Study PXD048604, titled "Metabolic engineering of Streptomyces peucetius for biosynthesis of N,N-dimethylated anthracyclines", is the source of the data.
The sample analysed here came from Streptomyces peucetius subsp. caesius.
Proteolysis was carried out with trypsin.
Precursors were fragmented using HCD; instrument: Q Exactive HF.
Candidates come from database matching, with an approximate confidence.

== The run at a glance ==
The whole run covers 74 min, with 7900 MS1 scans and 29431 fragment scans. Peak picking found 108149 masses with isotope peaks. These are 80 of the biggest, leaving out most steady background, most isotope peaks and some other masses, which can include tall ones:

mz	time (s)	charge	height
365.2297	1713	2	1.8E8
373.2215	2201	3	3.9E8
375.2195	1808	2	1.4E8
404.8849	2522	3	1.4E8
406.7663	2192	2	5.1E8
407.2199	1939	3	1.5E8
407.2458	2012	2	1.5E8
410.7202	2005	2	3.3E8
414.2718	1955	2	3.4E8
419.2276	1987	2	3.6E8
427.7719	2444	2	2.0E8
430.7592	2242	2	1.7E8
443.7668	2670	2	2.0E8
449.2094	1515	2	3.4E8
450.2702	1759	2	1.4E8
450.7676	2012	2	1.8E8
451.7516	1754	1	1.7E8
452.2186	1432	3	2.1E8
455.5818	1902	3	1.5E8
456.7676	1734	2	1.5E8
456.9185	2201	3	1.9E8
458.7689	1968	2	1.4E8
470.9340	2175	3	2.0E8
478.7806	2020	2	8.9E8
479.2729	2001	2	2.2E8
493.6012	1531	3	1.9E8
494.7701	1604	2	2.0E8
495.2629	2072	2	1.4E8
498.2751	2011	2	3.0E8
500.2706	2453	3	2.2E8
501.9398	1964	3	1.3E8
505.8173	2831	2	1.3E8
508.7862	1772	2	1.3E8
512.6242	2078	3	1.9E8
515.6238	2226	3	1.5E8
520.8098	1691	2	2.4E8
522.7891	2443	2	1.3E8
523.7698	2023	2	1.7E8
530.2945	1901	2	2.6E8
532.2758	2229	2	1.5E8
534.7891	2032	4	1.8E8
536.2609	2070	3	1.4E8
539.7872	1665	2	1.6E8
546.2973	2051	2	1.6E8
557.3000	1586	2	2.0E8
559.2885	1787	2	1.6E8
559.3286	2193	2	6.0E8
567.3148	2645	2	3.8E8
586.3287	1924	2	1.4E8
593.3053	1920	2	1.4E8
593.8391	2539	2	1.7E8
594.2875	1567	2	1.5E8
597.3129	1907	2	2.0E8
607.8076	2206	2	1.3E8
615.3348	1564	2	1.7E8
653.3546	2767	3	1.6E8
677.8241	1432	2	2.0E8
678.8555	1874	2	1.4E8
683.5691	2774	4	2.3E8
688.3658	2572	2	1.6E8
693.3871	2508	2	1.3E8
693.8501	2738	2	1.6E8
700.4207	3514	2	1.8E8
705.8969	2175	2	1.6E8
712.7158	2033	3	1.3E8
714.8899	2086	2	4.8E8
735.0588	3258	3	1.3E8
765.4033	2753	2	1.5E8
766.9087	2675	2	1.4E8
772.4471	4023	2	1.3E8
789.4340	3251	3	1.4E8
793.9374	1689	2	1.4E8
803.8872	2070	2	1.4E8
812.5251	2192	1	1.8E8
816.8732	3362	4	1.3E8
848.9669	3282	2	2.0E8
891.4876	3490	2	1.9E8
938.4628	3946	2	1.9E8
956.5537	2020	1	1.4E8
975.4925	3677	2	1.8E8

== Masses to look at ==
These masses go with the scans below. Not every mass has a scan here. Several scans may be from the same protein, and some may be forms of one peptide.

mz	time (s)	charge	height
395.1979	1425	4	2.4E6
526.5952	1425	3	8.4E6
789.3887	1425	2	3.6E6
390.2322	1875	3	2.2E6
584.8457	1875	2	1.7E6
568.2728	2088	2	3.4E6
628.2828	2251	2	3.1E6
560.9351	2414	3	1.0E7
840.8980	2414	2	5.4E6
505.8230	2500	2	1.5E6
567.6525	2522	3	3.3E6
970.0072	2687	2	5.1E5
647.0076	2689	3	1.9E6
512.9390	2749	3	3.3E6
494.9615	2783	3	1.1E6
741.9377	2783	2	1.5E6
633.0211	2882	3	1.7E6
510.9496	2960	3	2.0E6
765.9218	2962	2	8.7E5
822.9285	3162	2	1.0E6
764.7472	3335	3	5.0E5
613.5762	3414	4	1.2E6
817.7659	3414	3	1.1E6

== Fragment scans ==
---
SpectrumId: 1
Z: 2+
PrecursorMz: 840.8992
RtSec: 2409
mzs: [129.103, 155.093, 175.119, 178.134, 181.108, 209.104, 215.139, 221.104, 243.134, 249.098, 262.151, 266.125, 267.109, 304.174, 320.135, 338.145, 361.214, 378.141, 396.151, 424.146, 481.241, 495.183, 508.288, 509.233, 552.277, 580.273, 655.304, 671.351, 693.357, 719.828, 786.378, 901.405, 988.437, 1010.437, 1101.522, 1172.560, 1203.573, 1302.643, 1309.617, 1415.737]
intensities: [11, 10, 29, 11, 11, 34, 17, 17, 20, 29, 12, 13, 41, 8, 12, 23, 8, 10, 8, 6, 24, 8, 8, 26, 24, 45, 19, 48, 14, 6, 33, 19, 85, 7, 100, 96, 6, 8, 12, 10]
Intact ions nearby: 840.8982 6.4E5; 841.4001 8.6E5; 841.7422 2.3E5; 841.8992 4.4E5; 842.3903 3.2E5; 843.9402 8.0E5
Assignment: LEEHALSDDYFVSR - very high, 99%
Peak identities: 175.119 (y1), 262.151 (y2), 508.288 (y4), 671.351 (y5), 786.378 (y6), 901.405 (y7), 988.437 (y8), 1101.522 (y9), 1172.560 (y10), 1309.617 (y11), 719.828 (y12++), 243.134 (b2), 509.233 (b4), 580.273 (b5), 693.357 (b6), 1010.437 (b9), 215.139 (a2), 481.241 (a4), 552.277 (a5), 181.108 (internal HA-CO), 209.104 (internal HA), 249.098 (internal EH-H2O), 267.109 (internal EH), 320.135 (internal EHA-H2O), 338.145 (internal EHA), 378.141 (internal EEH-H2O), 396.151 (internal EEH)

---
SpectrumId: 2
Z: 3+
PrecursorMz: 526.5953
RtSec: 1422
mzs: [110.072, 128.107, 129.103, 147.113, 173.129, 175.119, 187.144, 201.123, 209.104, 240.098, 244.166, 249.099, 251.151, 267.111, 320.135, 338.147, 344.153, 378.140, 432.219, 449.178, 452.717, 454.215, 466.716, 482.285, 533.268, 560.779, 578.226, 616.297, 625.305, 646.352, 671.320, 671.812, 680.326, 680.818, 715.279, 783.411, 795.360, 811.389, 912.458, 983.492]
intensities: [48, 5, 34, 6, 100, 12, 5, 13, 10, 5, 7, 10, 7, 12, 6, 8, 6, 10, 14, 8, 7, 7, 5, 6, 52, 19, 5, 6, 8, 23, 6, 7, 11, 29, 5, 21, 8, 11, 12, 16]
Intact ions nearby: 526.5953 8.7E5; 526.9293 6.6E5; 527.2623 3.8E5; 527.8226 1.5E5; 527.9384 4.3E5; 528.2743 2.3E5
Assignment: SLQEHAEHLTAARD - very high, 99%
Peak identities: 432.219 (y4), 533.268 (y5), 646.352 (y6), 783.411 (y7), 912.458 (y8), 983.492 (y9), 560.779 (y10++), 625.305 (y11++), 201.123 (b2), 795.360 (b7), 466.716 (b8++), 344.153 (y3-NH3), 616.297 (y11-H2O++), 680.326 (y12-H2O++), 680.818 (y12-NH3++), 173.129 (a2), 209.104 (internal HA), 249.099 (internal EH-H2O), 251.151 (internal HL), 267.111 (internal EH), 320.135 (internal EHA-H2O), 338.147 (internal EHA), 110.072 (imm H)

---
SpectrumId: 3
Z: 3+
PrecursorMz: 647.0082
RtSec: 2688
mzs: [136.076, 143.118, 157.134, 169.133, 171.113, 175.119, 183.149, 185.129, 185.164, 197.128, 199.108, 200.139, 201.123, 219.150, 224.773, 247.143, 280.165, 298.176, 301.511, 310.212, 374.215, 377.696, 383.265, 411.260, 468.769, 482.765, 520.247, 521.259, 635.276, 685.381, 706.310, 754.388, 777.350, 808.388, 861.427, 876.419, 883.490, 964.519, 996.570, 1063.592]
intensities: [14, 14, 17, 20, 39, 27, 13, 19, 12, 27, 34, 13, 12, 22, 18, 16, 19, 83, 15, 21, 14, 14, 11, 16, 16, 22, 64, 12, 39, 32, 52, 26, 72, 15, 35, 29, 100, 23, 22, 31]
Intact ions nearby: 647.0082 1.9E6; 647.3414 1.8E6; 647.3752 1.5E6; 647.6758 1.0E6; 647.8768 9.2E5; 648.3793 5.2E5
Assignment: TPVTFHAPLVVAADGNSSR - very high, 99%
Peak identities: 175.119 (y1), 520.247 (y5), 635.276 (y6), 706.310 (y7), 777.350 (y8), 876.419 (y9), 199.108 (b2), 298.176 (b3), 754.388 (b7), 377.696 (b7++), 964.519 (b9), 482.765 (b9++), 1063.592 (b10), 280.165 (b3-H2O), 171.113 (a2), 169.133 (internal PV-CO), 197.128 (internal PV), 201.123 (internal VT), 310.212 (internal PLV), 383.265 (internal LVVA)

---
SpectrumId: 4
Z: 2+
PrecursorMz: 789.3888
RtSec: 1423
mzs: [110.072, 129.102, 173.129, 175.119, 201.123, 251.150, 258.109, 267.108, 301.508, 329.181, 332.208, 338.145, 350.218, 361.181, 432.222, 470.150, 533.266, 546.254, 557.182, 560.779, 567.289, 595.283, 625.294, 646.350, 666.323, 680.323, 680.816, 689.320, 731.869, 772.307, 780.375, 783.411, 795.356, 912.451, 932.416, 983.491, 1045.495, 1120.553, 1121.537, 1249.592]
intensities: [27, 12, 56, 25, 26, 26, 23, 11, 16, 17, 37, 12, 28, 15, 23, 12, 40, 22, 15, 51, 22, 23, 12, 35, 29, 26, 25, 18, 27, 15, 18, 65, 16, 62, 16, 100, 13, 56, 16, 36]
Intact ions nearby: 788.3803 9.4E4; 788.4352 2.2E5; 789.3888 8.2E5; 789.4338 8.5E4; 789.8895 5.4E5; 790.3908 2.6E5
The same neutral mass as scan 2, at another charge and at about the same time. The peaks in common include that scan's y4, y5, y6, y7, y8, y9, y10++ and y11++.
Assignment: SLQEHAEHLTAARD - very high, 99%
Peak identities: 361.181 (y3), 432.222 (y4), 533.266 (y5), 646.350 (y6), 783.411 (y7), 912.451 (y8), 983.491 (y9), 1120.553 (y10), 560.779 (y10++), 1249.592 (y11), 625.294 (y11++), 689.320 (y12++), 201.123 (b2), 329.181 (b3), 595.283 (b5), 666.323 (b6), 795.356 (b7), 932.416 (b8), 1045.495 (b9), 680.323 (y12-H2O++), 680.816 (y12-NH3++), 173.129 (a2), 567.289 (a5), 780.375 (precursor-H2O++), 251.150 (internal HL), 258.109 (internal QE), 267.108 (internal EH), 338.145 (internal EHA), 110.072 (imm H)

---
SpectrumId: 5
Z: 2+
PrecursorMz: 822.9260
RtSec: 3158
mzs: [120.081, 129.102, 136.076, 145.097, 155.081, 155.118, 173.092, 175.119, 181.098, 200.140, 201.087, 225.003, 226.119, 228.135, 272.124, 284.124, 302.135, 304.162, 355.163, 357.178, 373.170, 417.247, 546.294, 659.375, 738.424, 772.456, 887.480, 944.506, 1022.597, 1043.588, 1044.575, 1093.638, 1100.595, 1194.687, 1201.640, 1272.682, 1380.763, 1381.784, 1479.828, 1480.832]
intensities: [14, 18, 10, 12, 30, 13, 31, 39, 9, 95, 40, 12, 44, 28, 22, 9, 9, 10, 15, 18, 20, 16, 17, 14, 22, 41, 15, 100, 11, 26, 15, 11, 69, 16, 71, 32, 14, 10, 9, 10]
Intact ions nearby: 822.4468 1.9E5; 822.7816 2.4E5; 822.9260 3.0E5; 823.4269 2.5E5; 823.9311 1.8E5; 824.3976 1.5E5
Assignment: ATAEATGVGDLLEIER - very high, 99%
From: SDR family oxidoreductase (OGH68_24315, A0ABY6IEY5)
Peak identities: 175.119 (y1), 304.162 (y2), 417.247 (y3), 546.294 (y4), 659.375 (y5), 772.456 (y6), 887.480 (y7), 944.506 (y8), 1043.588 (y9), 1100.595 (y10), 1201.640 (y11), 1272.682 (y12), 173.092 (b2), 373.170 (b4), 155.081 (b2-H2O), 226.119 (b3-H2O), 355.163 (b4-H2O), 145.097 (a2), 201.087 (internal AE), 272.124 (internal AEA), 284.124 (internal TAE-H2O), 302.135 (internal TAE)

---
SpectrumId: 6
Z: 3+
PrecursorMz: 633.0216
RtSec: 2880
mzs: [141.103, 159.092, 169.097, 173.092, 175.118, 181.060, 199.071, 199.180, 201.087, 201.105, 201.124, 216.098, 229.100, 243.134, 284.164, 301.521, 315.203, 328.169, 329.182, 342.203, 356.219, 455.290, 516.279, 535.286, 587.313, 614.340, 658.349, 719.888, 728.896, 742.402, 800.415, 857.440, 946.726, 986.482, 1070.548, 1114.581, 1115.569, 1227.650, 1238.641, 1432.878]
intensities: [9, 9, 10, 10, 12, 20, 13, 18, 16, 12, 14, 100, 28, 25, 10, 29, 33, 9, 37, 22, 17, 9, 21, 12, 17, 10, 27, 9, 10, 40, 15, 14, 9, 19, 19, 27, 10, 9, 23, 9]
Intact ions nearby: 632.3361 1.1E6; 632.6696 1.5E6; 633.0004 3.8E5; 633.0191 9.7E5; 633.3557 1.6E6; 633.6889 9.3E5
Assignment: SQLIEVIKEAQAAGGSPAK - very high, 99%
Peak identities: 315.203 (y3), 516.279 (y6), 587.313 (y7), 658.349 (y8), 857.440 (y10), 986.482 (y11), 1114.581 (y12), 1227.650 (y13), 614.340 (y13++), 216.098 (b2), 329.182 (b3), 719.888 (b14++), 201.124 (y2-NH3), 199.071 (b2-NH3), 141.103 (internal PA-CO), 169.097 (internal PA), 173.092 (internal EA-CO), 201.087 (internal EA), 243.134 (internal IE), 342.203 (internal IEV), 356.219 (internal LIE)

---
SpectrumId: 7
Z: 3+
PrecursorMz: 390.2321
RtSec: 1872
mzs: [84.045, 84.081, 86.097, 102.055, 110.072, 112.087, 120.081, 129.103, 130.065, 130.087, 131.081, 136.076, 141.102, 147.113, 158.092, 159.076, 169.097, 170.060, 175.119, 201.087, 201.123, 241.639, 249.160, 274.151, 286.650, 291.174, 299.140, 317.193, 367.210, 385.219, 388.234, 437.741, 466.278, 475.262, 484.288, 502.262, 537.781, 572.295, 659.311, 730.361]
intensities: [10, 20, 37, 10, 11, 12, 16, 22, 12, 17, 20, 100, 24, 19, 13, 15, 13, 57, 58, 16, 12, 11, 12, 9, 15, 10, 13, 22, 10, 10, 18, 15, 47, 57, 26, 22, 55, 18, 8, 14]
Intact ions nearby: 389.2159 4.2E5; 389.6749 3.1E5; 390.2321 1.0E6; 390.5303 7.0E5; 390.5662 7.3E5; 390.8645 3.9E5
Assignment: EVRVPLSAAAR - very high, 99%
Peak identities: 175.119 (y1), 317.193 (y3), 388.234 (y4), 475.262 (y5), 385.219 (b3), 484.288 (b4), 291.174 (b5++), 158.092 (y1-NH3), 367.210 (b3-H2O), 466.278 (b4-H2O), 102.055 (a1), 201.123 (a2), 84.045 (imm E-H2O), 86.097 (imm L/I), 112.087 (imm R-NH3)

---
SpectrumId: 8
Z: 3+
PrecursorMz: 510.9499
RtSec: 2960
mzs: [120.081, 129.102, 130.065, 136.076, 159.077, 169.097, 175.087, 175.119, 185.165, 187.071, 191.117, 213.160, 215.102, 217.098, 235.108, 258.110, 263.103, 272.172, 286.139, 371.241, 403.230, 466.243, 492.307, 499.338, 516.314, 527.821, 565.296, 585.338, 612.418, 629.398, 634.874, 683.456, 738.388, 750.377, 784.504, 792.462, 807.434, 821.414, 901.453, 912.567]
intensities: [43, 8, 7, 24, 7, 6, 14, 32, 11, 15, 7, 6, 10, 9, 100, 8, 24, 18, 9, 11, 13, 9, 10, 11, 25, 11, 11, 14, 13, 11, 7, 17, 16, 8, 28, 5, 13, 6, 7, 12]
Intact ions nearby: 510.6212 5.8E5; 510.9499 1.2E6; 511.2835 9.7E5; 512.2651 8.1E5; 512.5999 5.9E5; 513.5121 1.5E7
Assignment: DFVDAAQTALKVPR - very high, 99%
Peak identities: 175.119 (y1), 272.172 (y2), 371.241 (y3), 499.338 (y4), 612.418 (y5), 683.456 (y6), 784.504 (y7), 912.567 (y8), 492.307 (y9++), 527.821 (y10++), 585.338 (y11++), 634.874 (y12++), 263.103 (b2), 235.108 (a2), 159.077 (internal DA-CO), 187.071 (internal DA), 215.102 (internal VD), 258.110 (internal DAA), 286.139 (internal VDA), 120.081 (imm F)

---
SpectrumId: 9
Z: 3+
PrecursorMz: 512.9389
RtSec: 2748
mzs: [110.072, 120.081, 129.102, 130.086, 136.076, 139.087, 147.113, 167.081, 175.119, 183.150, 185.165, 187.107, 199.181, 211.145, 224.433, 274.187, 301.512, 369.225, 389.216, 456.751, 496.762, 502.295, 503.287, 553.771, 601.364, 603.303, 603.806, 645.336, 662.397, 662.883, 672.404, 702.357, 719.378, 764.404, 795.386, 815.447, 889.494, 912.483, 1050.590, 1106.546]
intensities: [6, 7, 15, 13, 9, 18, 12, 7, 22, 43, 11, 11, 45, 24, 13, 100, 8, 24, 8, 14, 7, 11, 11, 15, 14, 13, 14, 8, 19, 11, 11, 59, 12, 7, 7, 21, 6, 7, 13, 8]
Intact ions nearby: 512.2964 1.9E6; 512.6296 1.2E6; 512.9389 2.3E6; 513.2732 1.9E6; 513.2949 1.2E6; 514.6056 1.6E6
Assignment: no peptide assigned

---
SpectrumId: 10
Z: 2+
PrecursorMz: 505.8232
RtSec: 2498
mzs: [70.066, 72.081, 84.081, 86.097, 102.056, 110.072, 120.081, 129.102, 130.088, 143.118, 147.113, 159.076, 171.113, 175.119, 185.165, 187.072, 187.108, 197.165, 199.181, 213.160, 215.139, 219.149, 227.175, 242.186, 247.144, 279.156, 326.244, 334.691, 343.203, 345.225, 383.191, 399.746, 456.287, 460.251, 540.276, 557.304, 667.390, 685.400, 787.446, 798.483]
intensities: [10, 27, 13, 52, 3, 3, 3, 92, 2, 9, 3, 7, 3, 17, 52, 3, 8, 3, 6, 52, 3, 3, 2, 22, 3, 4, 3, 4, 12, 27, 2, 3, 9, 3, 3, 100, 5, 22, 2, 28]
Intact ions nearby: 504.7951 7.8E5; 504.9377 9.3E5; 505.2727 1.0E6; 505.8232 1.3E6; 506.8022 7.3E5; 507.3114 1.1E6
Assignment: VLLKPDAVR - very high, 99%
Peak identities: 175.119 (y1), 345.225 (y3), 460.251 (y4), 557.304 (y5), 279.156 (y5++), 685.400 (y6), 343.203 (y6++), 798.483 (y7), 399.746 (y7++), 456.287 (y8++), 213.160 (b2), 326.244 (b3), 540.276 (y5-NH3), 667.390 (y6-H2O), 334.691 (y6-NH3++), 185.165 (a2), 143.118 (internal AV-CO), 159.076 (internal DA-CO), 171.113 (internal AV), 187.072 (internal DA), 199.181 (internal LL-CO), 227.175 (internal LL), 242.186 (internal LK), 383.191 (internal PDAV), 70.066 (imm P), 72.081 (imm V), 84.081 (imm K-NH3), 86.097 (imm L/I)

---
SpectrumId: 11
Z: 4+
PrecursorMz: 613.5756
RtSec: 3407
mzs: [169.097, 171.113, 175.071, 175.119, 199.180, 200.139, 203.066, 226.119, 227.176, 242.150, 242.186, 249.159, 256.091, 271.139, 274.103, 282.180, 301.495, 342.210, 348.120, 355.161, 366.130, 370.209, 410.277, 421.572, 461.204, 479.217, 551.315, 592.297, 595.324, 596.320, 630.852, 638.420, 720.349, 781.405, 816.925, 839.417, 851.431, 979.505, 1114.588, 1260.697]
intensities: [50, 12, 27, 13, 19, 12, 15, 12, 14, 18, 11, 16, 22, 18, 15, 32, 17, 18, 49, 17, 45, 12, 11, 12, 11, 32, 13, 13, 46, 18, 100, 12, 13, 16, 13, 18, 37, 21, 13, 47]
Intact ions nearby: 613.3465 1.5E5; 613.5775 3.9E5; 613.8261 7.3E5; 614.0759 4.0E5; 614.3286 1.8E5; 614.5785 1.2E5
Assignment: DSYLLQVADSVPALKGNEEFKK - very high, 99%
Peak identities: 551.315 (y4), 851.431 (y7), 979.505 (y8), 1260.697 (y11), 630.852 (y11++), 781.405 (y14++), 816.925 (y15++), 203.066 (b2), 366.130 (b3), 479.217 (b4), 592.297 (b5), 720.349 (b6), 348.120 (b3-H2O), 461.204 (b4-H2O), 175.071 (a2), 169.097 (internal PA), 171.113 (internal VA), 199.180 (internal LL-CO), 227.176 (internal LL), 242.150 (internal LQ), 242.186 (internal LK), 256.091 (internal ADS-H2O), 274.103 (internal ADS), 282.180 (internal PAL), 410.277 (internal PALK)

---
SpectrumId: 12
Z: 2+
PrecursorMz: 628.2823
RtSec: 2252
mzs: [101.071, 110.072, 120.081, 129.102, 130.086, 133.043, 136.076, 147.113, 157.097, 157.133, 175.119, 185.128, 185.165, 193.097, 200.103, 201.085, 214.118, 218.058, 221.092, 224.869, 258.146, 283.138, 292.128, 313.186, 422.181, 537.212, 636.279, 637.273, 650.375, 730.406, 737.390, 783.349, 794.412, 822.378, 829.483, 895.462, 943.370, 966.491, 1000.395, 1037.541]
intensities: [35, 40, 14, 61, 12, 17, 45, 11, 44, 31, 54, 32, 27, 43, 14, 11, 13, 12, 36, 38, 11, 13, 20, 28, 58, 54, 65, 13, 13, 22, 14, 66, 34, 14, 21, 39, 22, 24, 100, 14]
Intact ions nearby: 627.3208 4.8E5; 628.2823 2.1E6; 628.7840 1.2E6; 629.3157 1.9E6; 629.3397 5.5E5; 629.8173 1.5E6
Assignment: VGVGC[Carbamidomethyl]FVDSC[Carbamidomethyl]R - very high, 99%
Peak identities: 175.119 (y1), 422.181 (y3), 537.212 (y4), 636.279 (y5), 783.349 (y6), 943.370 (y7), 1000.395 (y8), 157.097 (b2), 313.186 (b4), 129.102 (a2), 214.118 (internal GVG), 218.058 (internal GC[Carbamidomethyl]), 120.081 (imm F), 133.043 (imm C(cam))

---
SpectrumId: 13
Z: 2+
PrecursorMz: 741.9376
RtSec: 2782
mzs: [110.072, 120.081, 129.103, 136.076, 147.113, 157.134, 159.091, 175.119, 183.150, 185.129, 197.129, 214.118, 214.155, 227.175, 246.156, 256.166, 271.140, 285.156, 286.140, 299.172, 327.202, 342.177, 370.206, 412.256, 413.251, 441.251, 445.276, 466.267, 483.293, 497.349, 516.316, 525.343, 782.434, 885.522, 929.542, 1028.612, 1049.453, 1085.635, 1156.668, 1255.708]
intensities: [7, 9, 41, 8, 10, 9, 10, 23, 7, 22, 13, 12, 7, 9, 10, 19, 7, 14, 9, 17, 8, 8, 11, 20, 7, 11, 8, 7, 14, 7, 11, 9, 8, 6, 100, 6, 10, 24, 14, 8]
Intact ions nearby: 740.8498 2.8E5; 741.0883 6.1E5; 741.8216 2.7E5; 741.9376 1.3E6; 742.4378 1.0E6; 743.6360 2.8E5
Assignment: IAAAAGVPVVLTSASR - high, 90%
From: Glutamate 5-kinase (proB, A0ABY6I5H9)
Peak identities: 175.119 (y1), 929.542 (y9), 1028.612 (y10), 1085.635 (y11), 1156.668 (y12), 185.129 (b2), 256.166 (b3), 327.202 (b4), 157.134 (a2), 197.129 (internal VP), 214.118 (internal AAA), 271.140 (internal AAAG), 285.156 (internal AAAA), 299.172 (internal AAGV)

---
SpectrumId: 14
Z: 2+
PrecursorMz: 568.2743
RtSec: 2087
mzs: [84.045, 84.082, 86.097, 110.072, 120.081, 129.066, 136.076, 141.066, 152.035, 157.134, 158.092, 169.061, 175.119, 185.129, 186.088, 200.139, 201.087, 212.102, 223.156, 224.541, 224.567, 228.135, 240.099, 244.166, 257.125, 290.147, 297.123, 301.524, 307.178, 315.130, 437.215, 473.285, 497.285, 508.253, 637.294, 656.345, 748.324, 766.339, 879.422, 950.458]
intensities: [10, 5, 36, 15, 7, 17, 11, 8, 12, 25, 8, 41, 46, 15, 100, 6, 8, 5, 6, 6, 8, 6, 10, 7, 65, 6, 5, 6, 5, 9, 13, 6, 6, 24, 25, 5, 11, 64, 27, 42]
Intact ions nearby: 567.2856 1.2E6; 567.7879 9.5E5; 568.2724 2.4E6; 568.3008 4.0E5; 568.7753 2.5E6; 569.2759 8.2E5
Assignment: GQAIEEAFDR - very high, 99%
Peak identities: 175.119 (y1), 290.147 (y2), 437.215 (y3), 508.253 (y4), 637.294 (y5), 766.339 (y6), 879.422 (y7), 950.458 (y8), 186.088 (b2), 257.125 (b3), 748.324 (y6-H2O), 169.061 (b2-NH3), 240.099 (b3-NH3), 158.092 (a2), 157.134 (internal AI-CO), 185.129 (internal AI), 201.087 (internal EA), 84.045 (imm E-H2O), 86.097 (imm L/I), 120.081 (imm F)

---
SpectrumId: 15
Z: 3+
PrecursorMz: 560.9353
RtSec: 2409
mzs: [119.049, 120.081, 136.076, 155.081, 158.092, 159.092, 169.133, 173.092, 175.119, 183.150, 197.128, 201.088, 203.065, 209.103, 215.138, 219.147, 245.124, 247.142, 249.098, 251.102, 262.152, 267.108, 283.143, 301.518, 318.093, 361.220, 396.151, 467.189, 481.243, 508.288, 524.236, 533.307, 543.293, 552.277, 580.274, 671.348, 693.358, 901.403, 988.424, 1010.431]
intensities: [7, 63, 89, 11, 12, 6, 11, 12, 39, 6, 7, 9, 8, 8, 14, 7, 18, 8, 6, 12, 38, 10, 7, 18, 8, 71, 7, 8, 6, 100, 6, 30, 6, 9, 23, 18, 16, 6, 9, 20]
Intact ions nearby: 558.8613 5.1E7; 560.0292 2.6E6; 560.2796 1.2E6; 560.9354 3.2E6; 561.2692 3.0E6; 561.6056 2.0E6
Same neutral mass as scan 1, at another charge and at about the same time. The peaks in common include that scan's b5, b6, y1, y2, y4, y5 and y7.
Assignment: LEEHALSDDYFVSR - very high, 99%
Peak identities: 175.119 (y1), 262.152 (y2), 361.220 (y3), 508.288 (y4), 671.348 (y5), 901.403 (y7), 580.274 (b5), 693.358 (b6), 158.092 (y1-NH3), 245.124 (y2-NH3), 215.138 (a2), 552.277 (a5), 203.065 (internal SD), 209.103 (internal HA), 219.147 (internal FV-CO), 247.142 (internal FV), 249.098 (internal EH-H2O), 267.108 (internal EH), 318.093 (internal SDD), 396.151 (internal EEH), 467.189 (internal EEHA), 120.081 (imm F), 136.076 (imm Y)

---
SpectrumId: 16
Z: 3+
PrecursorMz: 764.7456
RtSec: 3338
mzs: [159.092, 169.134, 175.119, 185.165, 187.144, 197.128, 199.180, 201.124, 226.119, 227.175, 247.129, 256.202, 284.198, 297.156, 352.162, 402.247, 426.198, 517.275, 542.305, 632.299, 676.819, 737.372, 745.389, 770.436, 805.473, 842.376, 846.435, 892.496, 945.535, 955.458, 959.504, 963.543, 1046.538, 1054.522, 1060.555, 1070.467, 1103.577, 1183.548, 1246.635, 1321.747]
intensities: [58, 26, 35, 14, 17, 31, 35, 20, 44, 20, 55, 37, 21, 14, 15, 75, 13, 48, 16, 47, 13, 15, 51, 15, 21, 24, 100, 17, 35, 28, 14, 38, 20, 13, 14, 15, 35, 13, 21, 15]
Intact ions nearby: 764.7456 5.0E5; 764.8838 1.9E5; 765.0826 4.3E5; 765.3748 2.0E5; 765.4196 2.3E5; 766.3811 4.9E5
Assignment: LLWLAHASAPQGSLTLDDGAVR via the M+1 peak - very high, 99%
From: Glutamate 5-kinase (proB, A0ABY6I5H9)
Peak identities: 175.119 (y1), 402.247 (y4), 517.275 (y5), 632.299 (y6), 745.389 (y7), 846.435 (y8), 959.504 (y9), 1046.538 (y10), 1103.577 (y11), 227.175 (b2), 805.473 (b7), 892.496 (b8), 963.543 (b9), 945.535 (b9-H2O), 199.180 (a2), 201.124 (internal SL), 226.119 (internal PQ), 297.156 (internal APQ), 159.092 (imm W)

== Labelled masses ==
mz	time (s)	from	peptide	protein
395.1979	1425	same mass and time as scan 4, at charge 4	SLQEHAEHLTAARD	-
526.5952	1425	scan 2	SLQEHAEHLTAARD	-
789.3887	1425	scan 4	SLQEHAEHLTAARD	-
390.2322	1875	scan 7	EVRVPLSAAAR	-
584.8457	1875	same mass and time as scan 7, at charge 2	EVRVPLSAAAR	-
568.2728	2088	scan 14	GQAIEEAFDR	-
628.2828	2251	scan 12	VGVGC[Carbamidomethyl]FVDSC[Carbamidomethyl]R	-
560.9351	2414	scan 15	LEEHALSDDYFVSR	-
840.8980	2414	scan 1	LEEHALSDDYFVSR	-
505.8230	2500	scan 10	VLLKPDAVR	-
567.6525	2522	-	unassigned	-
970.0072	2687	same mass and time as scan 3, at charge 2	TPVTFHAPLVVAADGNSSR	-
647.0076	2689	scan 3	TPVTFHAPLVVAADGNSSR	-
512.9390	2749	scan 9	unassigned	-
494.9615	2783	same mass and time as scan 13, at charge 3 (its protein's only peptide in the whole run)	IAAAAGVPVVLTSASR	proB (rests on one peptide)
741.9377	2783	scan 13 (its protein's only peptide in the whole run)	IAAAAGVPVVLTSASR	proB (rests on one peptide)
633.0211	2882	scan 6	SQLIEVIKEAQAAGGSPAK	-
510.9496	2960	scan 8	DFVDAAQTALKVPR	-
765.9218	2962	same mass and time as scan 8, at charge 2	DFVDAAQTALKVPR	-
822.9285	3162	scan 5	ATAEATGVGDLLEIER	SDR family oxidoreductase (A0ABY6IEY5)
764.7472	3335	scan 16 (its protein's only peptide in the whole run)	LLWLAHASAPQGSLTLDDGAVR via the M+1 peak	proB (rests on one peptide)
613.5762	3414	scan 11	DSYLLQVADSVPALKGNEEFKK	-
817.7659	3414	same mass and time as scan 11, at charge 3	DSYLLQVADSVPALKGNEEFKK	-

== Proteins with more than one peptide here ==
- Scans 13 and 16: 2 peptides of Glutamate 5-kinase (proB, A0ABY6I5H9). These scans cover residues 229-244 and 269-290 of its 373 residues.